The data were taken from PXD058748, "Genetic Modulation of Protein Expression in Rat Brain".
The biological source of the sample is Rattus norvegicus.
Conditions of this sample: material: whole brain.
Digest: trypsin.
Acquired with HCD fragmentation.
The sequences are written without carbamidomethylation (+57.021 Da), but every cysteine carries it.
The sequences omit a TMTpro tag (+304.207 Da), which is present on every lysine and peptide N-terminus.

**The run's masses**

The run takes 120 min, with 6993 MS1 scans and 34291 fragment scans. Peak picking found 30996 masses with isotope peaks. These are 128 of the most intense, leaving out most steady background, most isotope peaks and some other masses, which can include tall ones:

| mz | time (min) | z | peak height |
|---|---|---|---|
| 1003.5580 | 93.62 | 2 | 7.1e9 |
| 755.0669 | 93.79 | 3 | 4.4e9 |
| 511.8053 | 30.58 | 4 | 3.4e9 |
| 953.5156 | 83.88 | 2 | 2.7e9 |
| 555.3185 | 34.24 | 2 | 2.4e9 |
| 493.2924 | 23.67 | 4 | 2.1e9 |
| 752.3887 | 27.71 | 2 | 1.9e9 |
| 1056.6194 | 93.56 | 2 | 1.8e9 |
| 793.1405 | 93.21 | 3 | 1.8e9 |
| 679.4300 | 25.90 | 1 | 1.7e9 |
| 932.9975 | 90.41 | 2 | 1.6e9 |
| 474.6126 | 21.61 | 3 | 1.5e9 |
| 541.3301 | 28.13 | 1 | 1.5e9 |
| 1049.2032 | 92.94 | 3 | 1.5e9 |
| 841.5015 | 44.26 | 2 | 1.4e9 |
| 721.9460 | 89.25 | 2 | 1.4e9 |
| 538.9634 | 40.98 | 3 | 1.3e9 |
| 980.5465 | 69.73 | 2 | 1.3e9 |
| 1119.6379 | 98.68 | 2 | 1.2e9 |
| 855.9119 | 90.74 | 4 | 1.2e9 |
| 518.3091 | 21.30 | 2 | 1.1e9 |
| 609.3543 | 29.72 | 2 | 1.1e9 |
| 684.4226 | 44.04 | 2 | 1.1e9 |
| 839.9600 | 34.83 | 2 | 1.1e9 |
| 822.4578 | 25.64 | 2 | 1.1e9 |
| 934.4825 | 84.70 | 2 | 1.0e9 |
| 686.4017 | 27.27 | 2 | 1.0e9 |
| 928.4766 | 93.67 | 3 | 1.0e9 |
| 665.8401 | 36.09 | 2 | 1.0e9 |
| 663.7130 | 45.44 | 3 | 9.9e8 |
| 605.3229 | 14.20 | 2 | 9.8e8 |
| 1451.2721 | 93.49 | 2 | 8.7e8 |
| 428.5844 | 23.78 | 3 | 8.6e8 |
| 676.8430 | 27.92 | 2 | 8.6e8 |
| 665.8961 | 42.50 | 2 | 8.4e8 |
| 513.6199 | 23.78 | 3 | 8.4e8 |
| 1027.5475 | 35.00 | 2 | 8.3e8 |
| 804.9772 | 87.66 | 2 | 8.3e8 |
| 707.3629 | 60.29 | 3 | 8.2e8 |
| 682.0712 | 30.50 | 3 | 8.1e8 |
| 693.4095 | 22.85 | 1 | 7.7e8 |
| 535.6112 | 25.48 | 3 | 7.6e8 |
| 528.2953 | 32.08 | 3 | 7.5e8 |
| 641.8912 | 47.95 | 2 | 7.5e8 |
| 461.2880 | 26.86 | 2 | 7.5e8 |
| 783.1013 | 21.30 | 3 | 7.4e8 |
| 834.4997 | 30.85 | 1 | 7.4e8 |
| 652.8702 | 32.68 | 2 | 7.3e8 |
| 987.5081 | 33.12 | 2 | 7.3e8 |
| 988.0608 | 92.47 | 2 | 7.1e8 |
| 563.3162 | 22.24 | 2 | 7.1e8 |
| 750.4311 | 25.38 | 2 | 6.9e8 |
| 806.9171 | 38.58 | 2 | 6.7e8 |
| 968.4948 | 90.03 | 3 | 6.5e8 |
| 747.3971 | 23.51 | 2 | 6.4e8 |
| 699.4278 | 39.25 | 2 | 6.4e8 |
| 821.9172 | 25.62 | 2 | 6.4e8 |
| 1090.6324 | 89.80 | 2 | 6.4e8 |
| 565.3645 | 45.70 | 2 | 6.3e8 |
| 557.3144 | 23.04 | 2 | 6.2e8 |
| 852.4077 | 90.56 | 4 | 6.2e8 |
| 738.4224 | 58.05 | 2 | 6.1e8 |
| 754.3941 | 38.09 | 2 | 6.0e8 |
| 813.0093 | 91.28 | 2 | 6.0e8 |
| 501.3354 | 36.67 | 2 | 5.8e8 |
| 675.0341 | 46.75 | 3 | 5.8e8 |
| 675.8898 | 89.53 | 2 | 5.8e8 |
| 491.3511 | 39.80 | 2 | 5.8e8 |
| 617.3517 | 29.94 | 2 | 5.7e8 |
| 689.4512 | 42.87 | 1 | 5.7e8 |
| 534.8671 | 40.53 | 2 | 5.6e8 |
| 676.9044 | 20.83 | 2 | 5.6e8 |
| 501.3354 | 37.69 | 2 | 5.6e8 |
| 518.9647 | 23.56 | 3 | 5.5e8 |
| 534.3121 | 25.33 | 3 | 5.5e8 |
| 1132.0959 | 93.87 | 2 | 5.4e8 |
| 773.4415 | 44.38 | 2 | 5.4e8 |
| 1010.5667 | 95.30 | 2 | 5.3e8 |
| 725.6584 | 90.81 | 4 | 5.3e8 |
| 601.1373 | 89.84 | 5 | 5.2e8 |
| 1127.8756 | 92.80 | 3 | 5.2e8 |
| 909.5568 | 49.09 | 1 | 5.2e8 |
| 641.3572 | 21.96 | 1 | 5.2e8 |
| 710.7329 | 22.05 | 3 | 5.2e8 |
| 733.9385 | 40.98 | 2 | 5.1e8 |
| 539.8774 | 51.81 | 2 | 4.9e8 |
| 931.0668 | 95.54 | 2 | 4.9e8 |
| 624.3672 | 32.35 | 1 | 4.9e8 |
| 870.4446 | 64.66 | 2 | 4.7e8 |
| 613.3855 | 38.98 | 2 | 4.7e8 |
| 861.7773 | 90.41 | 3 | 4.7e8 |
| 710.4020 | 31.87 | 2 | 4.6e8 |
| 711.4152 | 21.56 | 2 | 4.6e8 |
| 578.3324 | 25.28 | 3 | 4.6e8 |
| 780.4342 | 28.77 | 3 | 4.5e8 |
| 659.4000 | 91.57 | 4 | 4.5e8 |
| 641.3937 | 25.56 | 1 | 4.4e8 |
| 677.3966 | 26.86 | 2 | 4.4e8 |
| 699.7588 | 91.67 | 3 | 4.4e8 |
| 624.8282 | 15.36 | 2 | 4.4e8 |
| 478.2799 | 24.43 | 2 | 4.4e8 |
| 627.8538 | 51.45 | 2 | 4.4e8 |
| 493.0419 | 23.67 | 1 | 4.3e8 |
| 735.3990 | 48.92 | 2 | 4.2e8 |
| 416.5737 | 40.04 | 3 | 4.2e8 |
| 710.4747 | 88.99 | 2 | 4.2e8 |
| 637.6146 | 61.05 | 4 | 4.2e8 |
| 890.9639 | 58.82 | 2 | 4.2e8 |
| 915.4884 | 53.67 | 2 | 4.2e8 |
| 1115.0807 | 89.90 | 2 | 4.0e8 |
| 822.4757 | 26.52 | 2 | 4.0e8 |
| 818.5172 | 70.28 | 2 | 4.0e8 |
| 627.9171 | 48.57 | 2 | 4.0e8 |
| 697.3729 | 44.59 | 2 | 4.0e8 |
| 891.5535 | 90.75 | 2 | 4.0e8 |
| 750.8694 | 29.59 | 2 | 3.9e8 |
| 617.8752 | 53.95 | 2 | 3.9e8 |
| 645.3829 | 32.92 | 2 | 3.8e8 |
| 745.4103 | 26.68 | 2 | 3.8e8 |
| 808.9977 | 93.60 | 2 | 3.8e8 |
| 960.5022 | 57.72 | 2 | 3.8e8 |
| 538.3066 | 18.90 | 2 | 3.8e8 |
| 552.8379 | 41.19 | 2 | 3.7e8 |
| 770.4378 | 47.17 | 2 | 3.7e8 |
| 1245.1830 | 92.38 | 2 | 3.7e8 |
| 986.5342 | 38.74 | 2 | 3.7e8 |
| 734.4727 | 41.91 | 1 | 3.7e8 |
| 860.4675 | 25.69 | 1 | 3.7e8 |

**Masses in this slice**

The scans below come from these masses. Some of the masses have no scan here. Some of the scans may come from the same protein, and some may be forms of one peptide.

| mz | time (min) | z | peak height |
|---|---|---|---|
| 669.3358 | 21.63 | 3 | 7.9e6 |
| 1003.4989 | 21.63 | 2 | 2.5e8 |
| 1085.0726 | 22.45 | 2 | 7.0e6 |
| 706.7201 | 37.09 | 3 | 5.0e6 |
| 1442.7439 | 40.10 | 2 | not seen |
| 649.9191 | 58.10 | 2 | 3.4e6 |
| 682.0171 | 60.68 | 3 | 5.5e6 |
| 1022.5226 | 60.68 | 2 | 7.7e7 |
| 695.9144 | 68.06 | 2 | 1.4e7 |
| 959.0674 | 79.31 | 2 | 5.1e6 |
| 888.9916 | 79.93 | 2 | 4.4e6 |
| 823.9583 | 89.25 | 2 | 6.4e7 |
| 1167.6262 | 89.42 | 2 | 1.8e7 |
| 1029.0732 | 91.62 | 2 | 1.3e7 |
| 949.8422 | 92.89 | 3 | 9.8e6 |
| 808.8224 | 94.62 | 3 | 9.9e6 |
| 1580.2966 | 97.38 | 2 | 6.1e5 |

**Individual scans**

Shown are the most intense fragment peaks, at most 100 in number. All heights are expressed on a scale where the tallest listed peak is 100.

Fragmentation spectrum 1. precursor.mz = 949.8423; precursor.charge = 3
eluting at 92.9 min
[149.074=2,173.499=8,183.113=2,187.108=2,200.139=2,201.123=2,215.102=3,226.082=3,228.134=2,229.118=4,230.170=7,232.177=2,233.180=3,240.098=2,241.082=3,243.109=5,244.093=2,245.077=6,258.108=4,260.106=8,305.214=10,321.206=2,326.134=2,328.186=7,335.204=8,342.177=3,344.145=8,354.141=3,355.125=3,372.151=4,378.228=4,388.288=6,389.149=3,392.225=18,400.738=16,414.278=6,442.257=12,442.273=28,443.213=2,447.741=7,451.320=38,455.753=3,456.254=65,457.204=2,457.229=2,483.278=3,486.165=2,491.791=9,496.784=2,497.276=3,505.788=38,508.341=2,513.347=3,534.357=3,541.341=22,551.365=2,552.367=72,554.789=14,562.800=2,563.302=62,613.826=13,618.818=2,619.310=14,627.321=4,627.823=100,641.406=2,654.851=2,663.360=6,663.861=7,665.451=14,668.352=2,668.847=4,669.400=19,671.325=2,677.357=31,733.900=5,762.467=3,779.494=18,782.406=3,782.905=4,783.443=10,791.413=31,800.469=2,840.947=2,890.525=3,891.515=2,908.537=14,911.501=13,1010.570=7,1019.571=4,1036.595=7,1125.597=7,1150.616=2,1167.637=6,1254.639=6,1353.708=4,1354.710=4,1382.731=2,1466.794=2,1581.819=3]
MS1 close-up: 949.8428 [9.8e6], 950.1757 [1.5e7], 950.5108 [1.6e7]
Candidates:
1. HVQNQVDEVIDVMQENITK	99%
From: Vesicle-associated membrane protein 4 (Vamp4, A0ABK0M2V9)
Peak identities: internal VD-28 at 187.108; internal VQ-28 at 200.139; internal EV-28 at 201.123; internal VD at 215.102; internal EN-18 at 226.082; internal VQ at 228.134; internal EV at 229.118; internal QE-18 at 240.098; internal QN at 243.109; internal EN at 244.093; internal DE at 245.077; internal QE at 258.108; internal MQ at 260.106; tag ion at 305.214; internal VDE-18 at 326.134; internal VID at 328.186; b3(2+) at 335.204; internal VQN at 342.177; internal VDE at 344.145; internal QEN-18 at 354.141; internal QEN at 372.151; internal MQE at 389.149; b4(2+) at 392.225; a1 at 414.278; b1 at 442.273; internal VDEV at 443.213; b5-17(2+) at 447.741; y1 at 451.320; b5(2+) at 456.254; internal NQVD at 457.204; internal DEVI at 457.229; b6-18(2+) at 496.784; b6-17(2+) at 497.276; b6(2+) at 505.788; a2 at 513.347; y2-18 at 534.357; b2 at 541.341; y2 at 552.367; b7-17(2+) at 554.789; b7(2+) at 563.302; b8-18(2+) at 618.818; b8-17(2+) at 619.310; b8(2+) at 627.823; a3 at 641.406; y3 at 665.451; b9-18(2+) at 668.352; b9-17(2+) at 668.847; b3 at 669.400; b9(2+) at 677.357; b10(2+) at 733.900; y4-17 at 762.467; y4 at 779.494; b11-18(2+) at 782.406; b11-17(2+) at 782.905; b4 at 783.443; b11(2+) at 791.413; b12(2+) at 840.947; y5-18 at 890.525; y5-17 at 891.515; y5 at 908.537; b5 at 911.501; b6 at 1010.570; y6-17 at 1019.571; y6 at 1036.595; b7 at 1125.597; y7-17 at 1150.616; y7 at 1167.637; b8 at 1254.639; b9 at 1353.708; b9 13C at 1354.710; b10 at 1466.794; b11 at 1581.819

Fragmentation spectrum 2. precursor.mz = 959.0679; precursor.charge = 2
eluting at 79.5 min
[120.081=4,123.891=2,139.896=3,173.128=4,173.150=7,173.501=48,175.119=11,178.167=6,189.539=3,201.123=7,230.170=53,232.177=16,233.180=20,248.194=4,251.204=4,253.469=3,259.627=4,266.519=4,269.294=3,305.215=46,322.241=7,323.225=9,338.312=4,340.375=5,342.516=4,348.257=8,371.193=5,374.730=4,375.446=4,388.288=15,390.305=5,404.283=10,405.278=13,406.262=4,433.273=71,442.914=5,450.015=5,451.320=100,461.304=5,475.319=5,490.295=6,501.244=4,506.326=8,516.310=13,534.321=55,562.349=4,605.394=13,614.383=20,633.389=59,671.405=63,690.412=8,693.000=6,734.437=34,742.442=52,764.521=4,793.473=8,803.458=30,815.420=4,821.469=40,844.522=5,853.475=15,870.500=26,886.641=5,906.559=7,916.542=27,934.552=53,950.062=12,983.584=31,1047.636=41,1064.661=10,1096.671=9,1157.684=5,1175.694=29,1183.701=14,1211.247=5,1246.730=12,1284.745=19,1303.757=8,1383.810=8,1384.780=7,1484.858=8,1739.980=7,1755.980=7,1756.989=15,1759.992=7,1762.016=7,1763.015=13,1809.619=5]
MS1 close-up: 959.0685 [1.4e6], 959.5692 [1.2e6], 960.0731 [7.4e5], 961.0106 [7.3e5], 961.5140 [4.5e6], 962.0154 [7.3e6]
Candidates:
1. QTVTSLLQAGYK	99%
From: Prothrombin (F2, P18292)
Peak identities: internal TV-28 at 173.128; internal TV at 201.123; tag ion at 305.215; a1 at 405.278; b1 at 433.273; y1 at 451.320; a2 at 506.326; b2-18 at 516.310; b2 at 534.321; a3 at 605.394; y2 at 614.383; b3 at 633.389; y3 at 671.405; b4 at 734.437; y4 at 742.442; a5 at 793.473; b5-18 at 803.458; b5 at 821.469; y5-17 at 853.475; y5 at 870.500; a6 at 906.559; b6-18 at 916.542; b6 at 934.552; prec-18(2+) at 950.062; y6 at 983.584; b7 at 1047.636; y7 at 1096.671; b8-18 at 1157.684; b8 at 1175.694; y8 at 1183.701; b9 at 1246.730; y9 at 1284.745; b10 at 1303.757; y10 at 1383.810; y11 at 1484.858

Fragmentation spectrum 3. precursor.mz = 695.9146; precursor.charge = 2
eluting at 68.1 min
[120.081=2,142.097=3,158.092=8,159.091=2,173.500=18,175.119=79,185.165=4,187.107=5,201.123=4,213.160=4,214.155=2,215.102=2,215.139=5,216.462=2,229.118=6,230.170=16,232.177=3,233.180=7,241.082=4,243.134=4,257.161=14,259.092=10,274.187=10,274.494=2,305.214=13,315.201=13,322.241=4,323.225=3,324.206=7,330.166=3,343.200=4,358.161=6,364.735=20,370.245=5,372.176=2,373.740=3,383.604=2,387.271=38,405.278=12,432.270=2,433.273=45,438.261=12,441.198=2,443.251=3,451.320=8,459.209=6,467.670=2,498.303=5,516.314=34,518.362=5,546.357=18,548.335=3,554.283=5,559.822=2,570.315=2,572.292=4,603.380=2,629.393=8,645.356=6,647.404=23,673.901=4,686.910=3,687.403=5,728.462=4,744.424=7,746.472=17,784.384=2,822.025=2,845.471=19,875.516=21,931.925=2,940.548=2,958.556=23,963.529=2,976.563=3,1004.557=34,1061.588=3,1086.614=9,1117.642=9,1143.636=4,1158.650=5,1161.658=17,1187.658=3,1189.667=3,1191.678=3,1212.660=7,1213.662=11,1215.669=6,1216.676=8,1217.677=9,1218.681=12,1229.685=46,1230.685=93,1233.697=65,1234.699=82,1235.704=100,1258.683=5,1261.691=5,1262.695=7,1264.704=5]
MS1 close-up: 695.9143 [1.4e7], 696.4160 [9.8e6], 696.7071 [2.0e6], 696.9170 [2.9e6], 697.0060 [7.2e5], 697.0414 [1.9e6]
Candidates:
1. QITVEELVR	99%
From: Plectin (Plec, P30427)
Peak identities: y1-17 at 158.092; y1 at 175.119; y2-17 at 257.161; y2 at 274.187; tag ion at 305.214; internal TVE at 330.166; internal VEE at 358.161; y3-17 at 370.245; internal EEL at 372.176; y3 at 387.271; a1 at 405.278; b1 at 433.273; internal ITVE at 443.251; internal TVEE at 459.209; y4-18 at 498.303; y4 at 516.314; a2 at 518.362; b2 at 546.357; b3-18 at 629.393; y5 at 645.356; b3 at 647.404; prec-18(2+) at 686.910; prec-17(2+) at 687.403; b4-18 at 728.462; y6 at 744.424; b4 at 746.472; y7 at 845.471; b5 at 875.516; y8-18 at 940.548; y8 at 958.556; a6 at 976.563; b6 at 1004.557; b7 at 1117.642

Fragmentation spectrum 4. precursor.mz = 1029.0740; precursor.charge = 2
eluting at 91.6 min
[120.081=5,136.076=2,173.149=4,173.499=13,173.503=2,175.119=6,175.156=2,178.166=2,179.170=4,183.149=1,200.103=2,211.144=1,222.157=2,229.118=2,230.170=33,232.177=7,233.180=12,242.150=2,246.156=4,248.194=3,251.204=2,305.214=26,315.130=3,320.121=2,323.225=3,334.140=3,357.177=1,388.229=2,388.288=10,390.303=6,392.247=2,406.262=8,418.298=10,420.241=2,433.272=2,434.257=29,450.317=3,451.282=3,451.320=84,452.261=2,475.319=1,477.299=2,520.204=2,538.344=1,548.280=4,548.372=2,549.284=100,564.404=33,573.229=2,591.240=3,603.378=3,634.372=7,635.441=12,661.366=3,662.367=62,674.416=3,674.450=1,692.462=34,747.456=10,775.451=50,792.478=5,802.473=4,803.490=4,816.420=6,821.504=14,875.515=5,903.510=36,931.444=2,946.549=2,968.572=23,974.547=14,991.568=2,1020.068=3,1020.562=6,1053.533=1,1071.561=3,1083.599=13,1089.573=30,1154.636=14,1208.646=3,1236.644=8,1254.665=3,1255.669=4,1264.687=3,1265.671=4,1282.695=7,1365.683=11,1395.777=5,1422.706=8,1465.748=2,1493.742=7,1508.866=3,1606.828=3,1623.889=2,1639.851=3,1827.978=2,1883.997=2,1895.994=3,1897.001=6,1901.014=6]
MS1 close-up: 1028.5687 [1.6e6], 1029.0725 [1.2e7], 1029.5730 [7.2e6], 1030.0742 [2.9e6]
Candidates:
1. EDLLQADFEGALK	99%
From: RAB GTPase activating protein 1-like (Rabgap1l, A0A8I6AXS5)
Peak identities: imm(F) at 120.081; internal QA at 200.103; internal DL at 229.118; internal LQ at 242.150; tag ion at 305.214; internal QAD at 315.130; internal ADF at 334.140; a1 at 406.262; b1 at 434.257; y1 at 451.320; b2 at 549.284; y2 at 564.404; a3 at 634.372; y3 at 635.441; b3 at 662.367; y4-18 at 674.450; y4 at 692.462; a4 at 747.456; b4 at 775.451; y5-18 at 803.490; y5 at 821.504; a5 at 875.515; b5 at 903.510; a6 at 946.549; y6 at 968.572; b6 at 974.547; prec-18(2+) at 1020.068; prec-17(2+) at 1020.562; b7-18 at 1071.561; y7 at 1083.599; b7 at 1089.573; y8 at 1154.636; a8 at 1208.646; b8 at 1236.644; y9-18 at 1264.687; y9-17 at 1265.671; y9 at 1282.695; b9 at 1365.683; y10 at 1395.777; b10 at 1422.706; a11 at 1465.748; b11 at 1493.742; y11 at 1508.866; b12 at 1606.828; y12 at 1623.889

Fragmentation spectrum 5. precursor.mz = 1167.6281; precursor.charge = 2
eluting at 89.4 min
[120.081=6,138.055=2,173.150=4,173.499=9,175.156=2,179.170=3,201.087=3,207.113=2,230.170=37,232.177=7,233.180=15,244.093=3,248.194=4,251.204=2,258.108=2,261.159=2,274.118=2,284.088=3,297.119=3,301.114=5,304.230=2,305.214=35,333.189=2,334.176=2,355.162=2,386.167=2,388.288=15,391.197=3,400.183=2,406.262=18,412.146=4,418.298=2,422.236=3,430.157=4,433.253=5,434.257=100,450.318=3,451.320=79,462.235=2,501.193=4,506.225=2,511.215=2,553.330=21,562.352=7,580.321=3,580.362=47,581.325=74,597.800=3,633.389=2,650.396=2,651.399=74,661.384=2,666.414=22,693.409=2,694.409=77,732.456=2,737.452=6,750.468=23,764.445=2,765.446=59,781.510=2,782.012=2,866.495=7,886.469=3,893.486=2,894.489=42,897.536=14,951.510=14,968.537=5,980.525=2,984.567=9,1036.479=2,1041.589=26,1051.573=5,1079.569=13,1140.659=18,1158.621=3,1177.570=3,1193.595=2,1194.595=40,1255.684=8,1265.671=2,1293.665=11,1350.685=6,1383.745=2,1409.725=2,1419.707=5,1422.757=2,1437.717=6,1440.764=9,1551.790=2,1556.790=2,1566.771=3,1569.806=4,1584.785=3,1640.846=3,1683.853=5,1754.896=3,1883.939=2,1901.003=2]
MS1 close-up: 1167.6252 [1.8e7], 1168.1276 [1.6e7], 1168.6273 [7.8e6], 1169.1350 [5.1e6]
Candidates:
1. EFLAEGQDVGSFVAEK	99%
From: Eukaryotic translation initiation factor 4 gamma 1 (Eif4g1, D3ZU13)
Peak identities: imm(F) at 120.081; internal AE at 201.087; internal QD at 244.093; internal AEG at 258.108; internal FL at 261.159; internal GQD at 301.114; tag ion at 305.214; internal SFV at 334.176; internal AEGQ at 386.167; internal VGSF at 391.197; internal GQDV at 400.183; a1 at 406.262; internal EGQD at 430.157; b1 at 434.257; y1 at 451.320; a2 at 553.330; y2-18 at 562.352; y2 at 580.362; b2 at 581.325; y3-18 at 633.389; y3 at 651.399; a3 at 666.414; b3 at 694.409; y4-18 at 732.456; a4 at 737.452; y4 at 750.468; b4 at 765.446; a5 at 866.495; b5 at 894.489; y5 at 897.536; b6 at 951.510; y6 at 984.567; y7 at 1041.589; a7 at 1051.573; b7 at 1079.569; y8 at 1140.659; prec-18(2+) at 1158.621; b8-17 at 1177.570; b8 at 1194.595; y9 at 1255.684; a9 at 1265.671; b9 at 1293.665; b10 at 1350.685; y10 at 1383.745; a11 at 1409.725; b11-18 at 1419.707; y11-18 at 1422.757; b11 at 1437.717; y11 at 1440.764; y12-18 at 1551.790; a12 at 1556.790; b12-18 at 1566.771; y12 at 1569.806; b12 at 1584.785; y13 at 1640.846; b13 at 1683.853; b14 at 1754.896; b15 at 1883.939; y15 at 1901.003

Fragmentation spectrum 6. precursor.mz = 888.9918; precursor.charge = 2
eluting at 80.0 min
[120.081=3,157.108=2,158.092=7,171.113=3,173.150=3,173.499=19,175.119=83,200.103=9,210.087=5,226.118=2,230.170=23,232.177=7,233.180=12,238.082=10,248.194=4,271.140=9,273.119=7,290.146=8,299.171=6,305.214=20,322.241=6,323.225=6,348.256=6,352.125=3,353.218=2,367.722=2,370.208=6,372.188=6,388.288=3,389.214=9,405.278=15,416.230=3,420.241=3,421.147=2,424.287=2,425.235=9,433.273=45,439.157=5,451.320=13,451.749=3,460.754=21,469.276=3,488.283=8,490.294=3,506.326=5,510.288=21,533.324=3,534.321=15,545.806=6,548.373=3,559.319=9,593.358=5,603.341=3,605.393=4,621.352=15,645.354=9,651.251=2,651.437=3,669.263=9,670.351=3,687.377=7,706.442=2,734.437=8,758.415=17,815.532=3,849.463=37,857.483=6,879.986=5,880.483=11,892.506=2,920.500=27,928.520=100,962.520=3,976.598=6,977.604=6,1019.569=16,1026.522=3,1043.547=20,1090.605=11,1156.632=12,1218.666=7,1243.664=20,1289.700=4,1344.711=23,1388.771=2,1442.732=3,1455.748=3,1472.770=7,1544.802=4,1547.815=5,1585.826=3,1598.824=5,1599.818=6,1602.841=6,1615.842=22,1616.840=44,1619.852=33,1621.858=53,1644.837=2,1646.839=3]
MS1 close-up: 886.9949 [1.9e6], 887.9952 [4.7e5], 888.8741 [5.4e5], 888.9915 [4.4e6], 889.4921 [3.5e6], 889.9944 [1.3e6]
Candidates:
1. QTSLDAVAQAVVDR	99%
From: TGF-beta activated kinase 1/MAP3K7 binding protein 1 (Tab1, A0A0U1RRU5)
Peak identities: y1-18 at 157.108; y1-17 at 158.092; internal AV at 171.113; y1 at 175.119; internal AQ at 200.103; internal AQA at 271.140; y2-17 at 273.119; y2 at 290.146; internal VAQ at 299.171; tag ion at 305.214; internal AVAQ at 370.208; y3-17 at 372.188; y3 at 389.214; a1 at 405.278; y8-18(2+) at 420.241; b1 at 433.273; y4 at 488.283; a2 at 506.326; b2 at 534.321; y5 at 559.319; a3 at 593.358; b3-18 at 603.341; b3 at 621.352; y6-17 at 670.351; y6 at 687.377; a4 at 706.442; b4 at 734.437; y7 at 758.415; b5 at 849.463; y8 at 857.483; prec-18(2+) at 879.986; prec-17(2+) at 880.483; a6 at 892.506; b6 at 920.500; y9 at 928.520; b7 at 1019.569; y10-17 at 1026.522; y10 at 1043.547; b8 at 1090.605; y11 at 1156.632; b9 at 1218.666; y12 at 1243.664; b10 at 1289.700; y13 at 1344.711; b11 at 1388.771; b13-17 at 1585.826

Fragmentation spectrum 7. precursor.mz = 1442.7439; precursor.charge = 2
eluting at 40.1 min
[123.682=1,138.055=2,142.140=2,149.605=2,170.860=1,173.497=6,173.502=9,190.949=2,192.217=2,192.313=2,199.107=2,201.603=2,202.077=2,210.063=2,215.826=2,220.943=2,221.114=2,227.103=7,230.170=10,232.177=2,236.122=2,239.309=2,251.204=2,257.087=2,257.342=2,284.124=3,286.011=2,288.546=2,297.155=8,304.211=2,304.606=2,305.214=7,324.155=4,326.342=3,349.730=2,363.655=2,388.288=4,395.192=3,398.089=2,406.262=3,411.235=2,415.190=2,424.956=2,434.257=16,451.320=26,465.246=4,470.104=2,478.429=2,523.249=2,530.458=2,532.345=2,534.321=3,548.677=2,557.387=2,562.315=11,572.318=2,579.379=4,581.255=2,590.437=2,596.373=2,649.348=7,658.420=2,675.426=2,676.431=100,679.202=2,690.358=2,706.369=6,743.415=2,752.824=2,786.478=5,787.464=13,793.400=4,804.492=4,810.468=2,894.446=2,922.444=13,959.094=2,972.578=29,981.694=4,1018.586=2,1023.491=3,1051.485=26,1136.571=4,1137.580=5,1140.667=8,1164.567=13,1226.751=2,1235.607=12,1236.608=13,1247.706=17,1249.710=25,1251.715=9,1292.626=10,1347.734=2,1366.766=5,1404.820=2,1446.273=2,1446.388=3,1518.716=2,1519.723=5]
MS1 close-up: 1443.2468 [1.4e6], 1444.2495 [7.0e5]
Candidates:
1. EQSGSEELAGPEPEPAPAQPQK	99%
From: Zinc finger protein 512 (Zfp512, A0A8I6A0X6)
Peak identities: internal PE-28 at 199.107; internal PE at 227.103; internal GPE at 284.124; internal PAQ at 297.155; tag ion at 305.214; internal PEP at 324.155; internal PEPA at 395.192; a1 at 406.262; b1 at 434.257; y1 at 451.320; internal PAPAQ at 465.246; a2 at 534.321; b2 at 562.315; y2 at 579.379; b3 at 649.348; y3-18 at 658.420; y3 at 676.431; b4 at 706.369; y4-18 at 786.478; y4-17 at 787.464; b5 at 793.400; y4 at 804.492; a6 at 894.446; b6 at 922.444; y6 at 972.578; a7 at 1023.491; b7 at 1051.485; a8 at 1136.571; a8 13C at 1137.580; y8 at 1140.667; b8 at 1164.567; b9 at 1235.607; b9 13C at 1236.608; b10 at 1292.626; y10 at 1366.766; b12 at 1518.716

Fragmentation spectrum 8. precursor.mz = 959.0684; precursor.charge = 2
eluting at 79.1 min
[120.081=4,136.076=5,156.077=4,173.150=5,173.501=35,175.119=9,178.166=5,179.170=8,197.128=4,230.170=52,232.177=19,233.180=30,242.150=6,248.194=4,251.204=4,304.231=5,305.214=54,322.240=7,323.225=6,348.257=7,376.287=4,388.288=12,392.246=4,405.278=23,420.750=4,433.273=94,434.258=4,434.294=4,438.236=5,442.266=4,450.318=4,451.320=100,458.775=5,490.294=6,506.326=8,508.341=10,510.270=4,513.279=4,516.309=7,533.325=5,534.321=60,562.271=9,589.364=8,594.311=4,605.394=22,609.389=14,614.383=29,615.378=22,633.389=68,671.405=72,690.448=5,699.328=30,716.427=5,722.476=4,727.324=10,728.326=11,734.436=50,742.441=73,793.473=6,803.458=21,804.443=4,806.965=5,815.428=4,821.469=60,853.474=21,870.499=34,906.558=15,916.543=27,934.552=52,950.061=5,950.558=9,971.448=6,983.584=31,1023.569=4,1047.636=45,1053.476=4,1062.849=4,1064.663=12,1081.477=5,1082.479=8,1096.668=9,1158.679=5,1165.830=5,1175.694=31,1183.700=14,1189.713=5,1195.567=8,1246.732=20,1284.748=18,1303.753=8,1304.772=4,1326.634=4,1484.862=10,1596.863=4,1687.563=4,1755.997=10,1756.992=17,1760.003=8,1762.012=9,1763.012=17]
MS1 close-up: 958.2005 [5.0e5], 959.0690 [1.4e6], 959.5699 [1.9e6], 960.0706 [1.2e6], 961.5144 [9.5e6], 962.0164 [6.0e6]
Same precursor as scan 2 and at about the same time. Recurring here: scan 2's y3, y4, y5, y6, y7, y8, y9 and y11.
Candidates:
1. QTVTSLLQAGYK	99%
From: Prothrombin (F2, P18292)
Peak identities: imm(Y) at 136.076; internal LQ at 242.150; tag ion at 305.214; a1 at 405.278; b1 at 433.273; y1-17 at 434.294; internal SLLQ at 442.266; y1 at 451.320; a2 at 506.326; b2-18 at 516.309; b2 at 534.321; a3 at 605.394; y2 at 614.383; b3-18 at 615.378; b3 at 633.389; y3 at 671.405; b4-18 at 716.427; b4 at 734.436; y4 at 742.441; a5 at 793.473; b5-18 at 803.458; b5-17 at 804.443; b5 at 821.469; y5-17 at 853.474; y5 at 870.499; a6 at 906.558; b6-18 at 916.543; b6 at 934.552; prec-18(2+) at 950.061; prec-17(2+) at 950.558; y6 at 983.584; b7 at 1047.636; y7 at 1096.668; b8 at 1175.694; y8 at 1183.700; b9 at 1246.732; y9 at 1284.748; b10 at 1303.753; y11 at 1484.862

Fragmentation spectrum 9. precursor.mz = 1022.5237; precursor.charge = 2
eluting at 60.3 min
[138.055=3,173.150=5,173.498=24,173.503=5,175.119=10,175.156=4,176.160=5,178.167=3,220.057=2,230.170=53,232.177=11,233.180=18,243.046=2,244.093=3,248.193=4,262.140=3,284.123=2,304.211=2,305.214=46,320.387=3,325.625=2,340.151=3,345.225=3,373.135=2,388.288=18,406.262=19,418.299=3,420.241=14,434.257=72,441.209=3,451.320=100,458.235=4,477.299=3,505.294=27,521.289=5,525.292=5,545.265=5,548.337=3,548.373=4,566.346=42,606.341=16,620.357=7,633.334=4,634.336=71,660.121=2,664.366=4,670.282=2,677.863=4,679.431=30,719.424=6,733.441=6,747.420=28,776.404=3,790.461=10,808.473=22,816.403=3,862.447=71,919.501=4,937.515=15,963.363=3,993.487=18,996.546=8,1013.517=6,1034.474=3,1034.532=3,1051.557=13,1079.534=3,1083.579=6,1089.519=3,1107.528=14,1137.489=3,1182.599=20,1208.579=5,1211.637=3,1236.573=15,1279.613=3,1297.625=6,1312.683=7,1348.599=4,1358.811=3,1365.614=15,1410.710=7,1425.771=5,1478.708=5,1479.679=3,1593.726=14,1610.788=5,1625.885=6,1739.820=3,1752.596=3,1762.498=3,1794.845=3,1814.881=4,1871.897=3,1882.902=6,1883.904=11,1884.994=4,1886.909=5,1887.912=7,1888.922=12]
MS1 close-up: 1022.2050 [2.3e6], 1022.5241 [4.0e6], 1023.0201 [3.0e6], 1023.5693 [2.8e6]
Candidates:
1. EAELDMNEELDK	99%
From: Platelet-activating factor acetylhydrolase IB subunit alpha (Pafah1b1, P63004)
Peak identities: internal NE at 244.093; tag ion at 305.214; internal NEE at 373.135; a1 at 406.262; b1 at 434.257; y1 at 451.320; a2 at 477.299; b2 at 505.294; y2-18 at 548.337; y2 at 566.346; a3 at 606.341; b3 at 634.336; y3 at 679.431; a4 at 719.424; b4 at 747.420; y4-18 at 790.461; y4 at 808.473; b5 at 862.447; y5-18 at 919.501; y5 at 937.515; b6 at 993.487; prec-18(2+) at 1013.517; y6-17 at 1034.532; y6 at 1051.557; a7 at 1079.534; b7-18 at 1089.519; b7 at 1107.528; y7 at 1182.599; a8 at 1208.579; b8 at 1236.573; y8-18 at 1279.613; y8 at 1297.625; b9-17 at 1348.599; b9 at 1365.614; y9 at 1410.710; b10 at 1478.708; b11 at 1593.726; y11 at 1610.788

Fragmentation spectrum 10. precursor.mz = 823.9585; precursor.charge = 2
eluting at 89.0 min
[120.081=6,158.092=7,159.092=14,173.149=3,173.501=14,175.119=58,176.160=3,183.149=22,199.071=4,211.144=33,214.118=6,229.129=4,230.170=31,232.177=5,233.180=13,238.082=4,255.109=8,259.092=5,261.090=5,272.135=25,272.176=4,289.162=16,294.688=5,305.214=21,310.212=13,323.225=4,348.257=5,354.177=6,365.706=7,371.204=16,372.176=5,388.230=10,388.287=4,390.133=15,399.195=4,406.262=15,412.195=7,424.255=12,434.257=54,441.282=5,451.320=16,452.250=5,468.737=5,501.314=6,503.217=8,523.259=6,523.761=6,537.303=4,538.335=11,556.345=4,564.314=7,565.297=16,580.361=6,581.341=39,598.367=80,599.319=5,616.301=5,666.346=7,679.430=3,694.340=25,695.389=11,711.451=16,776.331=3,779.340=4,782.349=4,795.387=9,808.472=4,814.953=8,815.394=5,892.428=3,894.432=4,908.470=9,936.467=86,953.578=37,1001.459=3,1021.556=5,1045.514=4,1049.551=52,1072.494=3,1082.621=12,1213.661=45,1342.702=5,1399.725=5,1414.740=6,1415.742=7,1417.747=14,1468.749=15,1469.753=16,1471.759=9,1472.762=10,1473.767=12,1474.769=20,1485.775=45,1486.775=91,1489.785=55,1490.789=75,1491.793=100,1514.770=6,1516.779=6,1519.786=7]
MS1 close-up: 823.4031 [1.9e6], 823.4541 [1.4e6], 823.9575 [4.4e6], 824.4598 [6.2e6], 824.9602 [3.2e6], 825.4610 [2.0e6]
Candidates:
1. EMEELIPLVNR	99%
From: Dynamin-3 (Dnm3, Q08877)
Peak identities: y1-17 at 158.092; y1 at 175.119; y2-17 at 272.135; y2 at 289.162; tag ion at 305.214; internal PLV at 310.212; y3-17 at 371.204; internal EEL at 372.176; y3 at 388.230; internal MEE at 390.133; a1 at 406.262; internal PLVN at 424.255; b1 at 434.257; y4 at 501.314; internal MEEL at 503.217; a2 at 537.303; b2 at 565.297; y5-17 at 581.341; y5 at 598.367; a3 at 666.346; b3 at 694.340; y6 at 711.451; prec-18(2+) at 814.953; a5 at 908.470; b5 at 936.467; y8 at 953.578; a6 at 1021.556; b6 at 1049.551; y9 at 1082.621; y10 at 1213.661

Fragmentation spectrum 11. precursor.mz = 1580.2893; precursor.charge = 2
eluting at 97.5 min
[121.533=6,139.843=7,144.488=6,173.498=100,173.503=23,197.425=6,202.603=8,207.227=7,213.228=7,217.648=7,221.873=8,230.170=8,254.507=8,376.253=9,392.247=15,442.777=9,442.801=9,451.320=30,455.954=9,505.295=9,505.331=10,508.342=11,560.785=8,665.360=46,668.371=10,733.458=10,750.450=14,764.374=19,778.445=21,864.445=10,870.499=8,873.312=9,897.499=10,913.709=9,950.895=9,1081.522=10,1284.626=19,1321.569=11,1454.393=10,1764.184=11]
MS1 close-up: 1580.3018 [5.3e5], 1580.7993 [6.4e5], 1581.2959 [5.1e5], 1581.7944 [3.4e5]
Candidates:
1. SLCIPFNPLCELQPGAMCVCGK	90%
From: Bifunctional glutamate/proline--tRNA ligase (Eprs1, A0A8I6GJ92)
Peak identities: b1 at 392.247; y1 at 451.320; b2 at 505.331; y2 at 508.342; b3 at 665.360; y3 at 668.371; a4 at 750.450; b4 at 778.445

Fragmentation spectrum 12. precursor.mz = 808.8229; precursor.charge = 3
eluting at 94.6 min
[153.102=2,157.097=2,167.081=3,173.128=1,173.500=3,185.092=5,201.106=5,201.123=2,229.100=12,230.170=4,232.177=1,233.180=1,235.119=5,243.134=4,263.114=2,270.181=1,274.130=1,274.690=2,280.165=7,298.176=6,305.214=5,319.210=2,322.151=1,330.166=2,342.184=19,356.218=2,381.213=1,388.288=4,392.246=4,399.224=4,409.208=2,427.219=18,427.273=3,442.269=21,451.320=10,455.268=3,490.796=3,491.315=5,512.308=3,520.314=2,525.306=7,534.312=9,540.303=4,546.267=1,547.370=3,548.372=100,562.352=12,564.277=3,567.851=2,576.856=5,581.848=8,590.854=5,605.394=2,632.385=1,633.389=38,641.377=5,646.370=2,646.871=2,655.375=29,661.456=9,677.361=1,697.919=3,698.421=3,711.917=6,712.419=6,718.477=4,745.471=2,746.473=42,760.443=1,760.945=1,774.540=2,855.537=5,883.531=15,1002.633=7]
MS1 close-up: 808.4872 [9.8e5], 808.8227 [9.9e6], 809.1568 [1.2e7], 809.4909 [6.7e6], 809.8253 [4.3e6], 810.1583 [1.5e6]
Candidates:
1. SVAAIHPSLEIPMLIPK	99%
From: Phosphoribosyl pyrophosphate synthase-associated protein 2 (Prpsap2, O08618)
Peak identities: internal PS-28 at 157.097; internal PS-18 at 167.081; internal SL-28 at 173.128; internal PS at 185.092; internal PM-28 at 201.106; internal SL at 201.123; internal PM at 229.100; internal HP at 235.119; internal LE at 243.134; y2(2+) at 274.690; internal PSL-18 at 280.165; internal PSL at 298.176; tag ion at 305.214; internal HPS at 322.151; internal SLE at 330.166; internal IPM at 342.184; internal LEI at 356.218; b1 at 392.246; internal PSLE at 427.219; b6(2+) at 442.269; y1 at 451.320; internal IPML at 455.268; b7(2+) at 490.796; b2 at 491.315; b8-18(2+) at 525.306; b8(2+) at 534.312; internal PSLEI at 540.303; y2 at 548.372; b3 at 562.352; b9-18(2+) at 581.848; b9(2+) at 590.854; a4 at 605.394; b4 at 633.389; b10-18(2+) at 646.370; b10-18(2+) 13C at 646.871; b10(2+) at 655.375; y3 at 661.456; b11(2+) at 711.917; b11(2+) 13C at 712.419; a5 at 718.477; b5 at 746.473; b12(2+) at 760.443; b12(2+) 13C at 760.945; y4 at 774.540; a6 at 855.537; b6 at 883.531; y6 at 1002.633

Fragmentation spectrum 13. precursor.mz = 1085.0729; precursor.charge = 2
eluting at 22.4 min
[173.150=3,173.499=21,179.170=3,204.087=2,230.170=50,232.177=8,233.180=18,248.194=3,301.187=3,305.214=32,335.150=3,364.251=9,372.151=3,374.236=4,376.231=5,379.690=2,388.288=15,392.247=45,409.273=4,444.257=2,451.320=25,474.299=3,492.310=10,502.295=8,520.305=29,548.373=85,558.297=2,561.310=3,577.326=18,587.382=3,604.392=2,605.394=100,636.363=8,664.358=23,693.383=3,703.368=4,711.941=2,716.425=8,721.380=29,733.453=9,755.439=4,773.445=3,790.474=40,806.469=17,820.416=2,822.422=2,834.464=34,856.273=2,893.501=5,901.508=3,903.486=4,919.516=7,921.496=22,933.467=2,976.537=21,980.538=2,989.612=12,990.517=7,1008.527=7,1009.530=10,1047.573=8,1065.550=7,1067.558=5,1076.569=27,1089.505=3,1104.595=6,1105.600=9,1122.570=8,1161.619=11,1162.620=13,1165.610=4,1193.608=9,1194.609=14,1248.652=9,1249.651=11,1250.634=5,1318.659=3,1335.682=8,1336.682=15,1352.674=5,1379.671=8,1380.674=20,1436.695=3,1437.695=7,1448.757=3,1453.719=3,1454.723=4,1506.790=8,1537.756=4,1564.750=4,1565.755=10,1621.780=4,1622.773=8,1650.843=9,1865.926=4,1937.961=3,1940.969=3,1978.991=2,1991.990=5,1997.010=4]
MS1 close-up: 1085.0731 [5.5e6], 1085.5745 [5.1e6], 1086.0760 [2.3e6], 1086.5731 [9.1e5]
Candidates:
1. SQGSGLSSGGAGEGQGPK	99%
From: Bifunctional glutamate/proline--tRNA ligase (Eprs1, A0A8I6GJ92)
Peak identities: tag ion at 305.214; a1 at 364.251; internal GEGQ at 372.151; b1 at 392.247; y1 at 451.320; a2 at 492.310; b2-18 at 502.295; b2 at 520.305; y2 at 548.373; b3 at 577.326; y3-18 at 587.382; y3 at 605.394; a4 at 636.363; b4 at 664.358; a5 at 693.383; b5-18 at 703.368; y4-17 at 716.425; b5 at 721.380; y4 at 733.453; y5-17 at 773.445; y5 at 790.474; a6 at 806.469; b6 at 834.464; a7 at 893.501; y6-18 at 901.508; b7-18 at 903.486; y6 at 919.516; b7 at 921.496; y7 at 976.537; a8 at 980.538; b8-18 at 990.517; b8 at 1008.527; y8 at 1047.573; b9 at 1065.550; prec-17(2+) at 1076.569; y9 at 1104.595; b10 at 1122.570; y10 at 1161.619; y10 13C at 1162.620; a11 at 1165.610; b11 at 1193.608; y11 at 1248.652; y11 13C at 1249.651; b12 at 1250.634; y12-17 at 1318.659; y12 at 1335.682; b13 at 1379.671; b14 at 1436.695; y13 at 1448.757; b15 at 1564.750; b16 at 1621.780

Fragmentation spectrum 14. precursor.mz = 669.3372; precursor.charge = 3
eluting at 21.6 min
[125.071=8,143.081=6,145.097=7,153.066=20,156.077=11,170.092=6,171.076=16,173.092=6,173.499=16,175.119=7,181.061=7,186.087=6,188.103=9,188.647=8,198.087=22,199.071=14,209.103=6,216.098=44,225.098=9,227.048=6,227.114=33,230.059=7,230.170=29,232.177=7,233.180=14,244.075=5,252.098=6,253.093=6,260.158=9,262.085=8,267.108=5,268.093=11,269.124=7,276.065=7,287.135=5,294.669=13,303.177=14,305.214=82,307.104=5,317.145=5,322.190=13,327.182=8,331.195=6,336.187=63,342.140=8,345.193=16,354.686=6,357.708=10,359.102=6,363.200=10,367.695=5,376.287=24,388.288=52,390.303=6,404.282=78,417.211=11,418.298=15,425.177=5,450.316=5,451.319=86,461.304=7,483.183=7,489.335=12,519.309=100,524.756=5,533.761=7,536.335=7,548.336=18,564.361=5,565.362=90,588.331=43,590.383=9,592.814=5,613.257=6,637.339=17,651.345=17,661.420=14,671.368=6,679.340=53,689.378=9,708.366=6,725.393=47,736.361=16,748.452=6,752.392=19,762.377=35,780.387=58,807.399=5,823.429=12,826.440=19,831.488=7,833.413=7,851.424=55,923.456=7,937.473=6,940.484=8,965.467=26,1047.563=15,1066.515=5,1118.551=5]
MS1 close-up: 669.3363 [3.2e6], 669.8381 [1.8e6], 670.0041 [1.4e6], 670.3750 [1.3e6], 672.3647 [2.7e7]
Candidates:
1. VDCTANTNTCNK	99%
From: Protein disulfide-isomerase A3 (Pdia3, P11598)
Peak identities: internal TA-28 at 145.097; internal TA at 173.092; internal AN at 186.087; internal NT-28 at 188.103; internal NT-18 at 198.087; internal NT at 216.098; internal CT-18 at 244.075; internal CT at 262.085; internal TAN-18 at 269.124; internal DC at 276.065; internal TAN at 287.135; tag ion at 305.214; internal TNT at 317.145; y3-17(2+) at 354.686; y3(2+) at 363.200; a1 at 376.287; b1 at 404.282; y1 at 451.319; b2 at 519.309; y2-17 at 548.336; y2 at 565.362; a3 at 651.345; b3 at 679.340; y3-17 at 708.366; y3 at 725.393; a4 at 752.392; b4-18 at 762.377; b4 at 780.387; a5 at 823.429; y4 at 826.440; b5-18 at 833.413; b5 at 851.424; y5-17 at 923.456; a6 at 937.473; y5 at 940.484; b6 at 965.467; b7 at 1066.515

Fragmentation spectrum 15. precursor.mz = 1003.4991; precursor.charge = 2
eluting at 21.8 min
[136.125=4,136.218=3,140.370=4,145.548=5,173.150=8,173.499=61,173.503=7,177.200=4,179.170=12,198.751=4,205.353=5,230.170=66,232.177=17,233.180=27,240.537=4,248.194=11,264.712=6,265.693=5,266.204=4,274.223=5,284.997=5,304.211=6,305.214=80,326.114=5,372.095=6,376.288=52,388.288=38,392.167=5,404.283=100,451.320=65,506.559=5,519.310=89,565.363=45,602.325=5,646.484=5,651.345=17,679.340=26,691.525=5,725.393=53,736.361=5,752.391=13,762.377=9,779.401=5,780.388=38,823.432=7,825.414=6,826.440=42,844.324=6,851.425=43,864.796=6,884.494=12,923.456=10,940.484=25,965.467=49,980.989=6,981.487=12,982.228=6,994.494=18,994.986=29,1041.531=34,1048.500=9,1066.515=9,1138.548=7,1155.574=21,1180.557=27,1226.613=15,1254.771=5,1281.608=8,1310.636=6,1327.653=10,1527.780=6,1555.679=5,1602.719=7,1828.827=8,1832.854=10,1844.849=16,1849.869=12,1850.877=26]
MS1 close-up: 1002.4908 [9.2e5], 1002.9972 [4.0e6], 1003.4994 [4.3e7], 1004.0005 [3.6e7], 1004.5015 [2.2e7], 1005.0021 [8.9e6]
Same neutral mass as scan 14, in a different charge state and at about the same time. Recurring here: scan 14's b5, b6, b7, y1, y2, y3, y4 and y5.
Candidates:
1. VDCTANTNTCNK	99%
From: Protein disulfide-isomerase A3 (Pdia3, P11598)
Peak identities: tag ion at 305.214; a1 at 376.288; b1 at 404.283; y1 at 451.320; b2 at 519.310; y2 at 565.363; a3 at 651.345; b3 at 679.340; y3 at 725.393; a4 at 752.391; b4-18 at 762.377; b4 at 780.388; a5 at 823.432; y4 at 826.440; b5 at 851.425; y5-17 at 923.456; y5 at 940.484; b6 at 965.467; prec-18(2+) at 994.494; prec-17(2+) at 994.986; y6 at 1041.531; b7-18 at 1048.500; b7 at 1066.515; y7-17 at 1138.548; y7 at 1155.574; b8 at 1180.557; y8 at 1226.613; b9 at 1281.608; y9-17 at 1310.636; y9 at 1327.653; b11 at 1555.679; y11 at 1602.719

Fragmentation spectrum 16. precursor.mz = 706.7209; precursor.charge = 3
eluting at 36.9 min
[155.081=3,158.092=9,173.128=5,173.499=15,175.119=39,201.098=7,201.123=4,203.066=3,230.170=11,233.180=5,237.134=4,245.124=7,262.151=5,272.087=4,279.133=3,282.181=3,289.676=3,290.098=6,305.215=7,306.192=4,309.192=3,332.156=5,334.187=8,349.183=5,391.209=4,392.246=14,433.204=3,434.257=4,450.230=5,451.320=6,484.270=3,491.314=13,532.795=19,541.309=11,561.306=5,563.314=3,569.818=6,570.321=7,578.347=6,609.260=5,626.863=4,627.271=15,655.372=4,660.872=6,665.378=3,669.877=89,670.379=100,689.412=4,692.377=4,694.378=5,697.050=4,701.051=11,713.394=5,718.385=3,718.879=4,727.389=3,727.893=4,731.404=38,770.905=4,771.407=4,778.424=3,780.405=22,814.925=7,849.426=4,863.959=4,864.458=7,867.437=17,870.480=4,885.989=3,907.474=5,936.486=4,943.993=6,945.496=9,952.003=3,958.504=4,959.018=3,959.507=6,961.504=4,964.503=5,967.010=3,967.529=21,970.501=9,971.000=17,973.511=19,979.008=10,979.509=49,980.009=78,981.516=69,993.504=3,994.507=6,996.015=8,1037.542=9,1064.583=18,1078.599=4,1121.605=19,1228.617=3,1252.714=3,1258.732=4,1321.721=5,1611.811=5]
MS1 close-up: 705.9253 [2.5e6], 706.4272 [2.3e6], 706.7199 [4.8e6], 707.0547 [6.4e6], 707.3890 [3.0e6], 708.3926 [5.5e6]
Candidates:
1. SVSSDSLGPPRPALTSSR	99%
From: Calmodulin regulated spectrin-associated protein family, member 3 (Camsap3, A0A8I6AHT4)
Peak identities: internal GP at 155.081; y1-17 at 158.092; internal SL-28 at 173.128; y1 at 175.119; internal SL at 201.123; internal SD at 203.066; y2-17 at 245.124; y2 at 262.151; internal SSD-18 at 272.087; internal PAL at 282.181; internal SSD at 290.098; tag ion at 305.215; y3-17 at 332.156; y3 at 349.183; b1 at 392.246; y4-17 at 433.204; y4 at 450.230; y9-17(2+) at 484.270; b2 at 491.314; y10-17(2+) at 532.795; y10(2+) at 541.309; y11-17(2+) at 561.306; y5 at 563.314; y11(2+) at 569.818; y11(2+) 13C at 570.321; b3 at 578.347; y13-18(2+) at 660.872; b4 at 665.378; y13(2+) at 669.877; y13(2+) 13C at 670.379; b11(2+) at 694.378; prec-17(3+) at 701.051; y7-18 at 713.394; y14-18(2+) at 718.385; y14-17(2+) at 718.879; y14(2+) at 727.389; y14(2+) 13C at 727.893; y7 at 731.404; y15(2+) at 770.905; y15(2+) 13C at 771.407; b13(2+) at 778.424; b5 at 780.405; b6-18 at 849.426; y17(2+) at 863.959; y17(2+) 13C at 864.458; b6 at 867.437; y8-17 at 870.480; y9-17 at 967.529; b8 at 1037.542; y10-17 at 1064.583; y11-17 at 1121.605; y13-17 at 1321.721

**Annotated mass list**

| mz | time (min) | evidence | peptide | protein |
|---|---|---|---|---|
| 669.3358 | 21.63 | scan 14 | VDCTANTNTCNK | Pdia3 |
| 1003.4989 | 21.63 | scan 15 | VDCTANTNTCNK | Pdia3 |
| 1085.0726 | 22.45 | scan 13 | SQGSGLSSGGAGEGQGPK | Eprs1 |
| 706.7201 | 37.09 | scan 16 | SVSSDSLGPPRPALTSSR | Camsap3 |
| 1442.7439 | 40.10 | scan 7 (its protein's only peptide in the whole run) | EQSGSEELAGPEPEPAPAQPQK | Zfp512 (rests on one peptide) |
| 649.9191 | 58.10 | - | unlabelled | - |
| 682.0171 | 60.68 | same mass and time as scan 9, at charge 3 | EAELDMNEELDK | Pafah1b1 |
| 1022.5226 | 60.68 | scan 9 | EAELDMNEELDK | Pafah1b1 |
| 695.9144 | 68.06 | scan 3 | QITVEELVR | Plec |
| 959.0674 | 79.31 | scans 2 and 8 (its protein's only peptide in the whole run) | QTVTSLLQAGYK | F2 (rests on one peptide) |
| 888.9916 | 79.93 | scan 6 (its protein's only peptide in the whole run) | QTSLDAVAQAVVDR | Tab1 (rests on one peptide) |
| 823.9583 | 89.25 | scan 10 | EMEELIPLVNR | Dnm3 |
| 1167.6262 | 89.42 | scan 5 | EFLAEGQDVGSFVAEK | Eif4g1 |
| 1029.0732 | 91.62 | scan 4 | EDLLQADFEGALK | Rabgap1l |
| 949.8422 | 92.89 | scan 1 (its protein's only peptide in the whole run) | HVQNQVDEVIDVMQENITK | Vamp4 (rests on one peptide) |
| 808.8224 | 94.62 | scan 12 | SVAAIHPSLEIPMLIPK | Prpsap2 |
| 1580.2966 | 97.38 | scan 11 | SLCIPFNPLCELQPGAMCVCGK | Eprs1 |

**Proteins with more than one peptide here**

- Scans 11 and 13: 2 peptides of Bifunctional glutamate/proline--tRNA ligase (Eprs1, A0A8I6GJ92). These scans cover residues 999-1016 and 1485-1506 of its 1519 residues.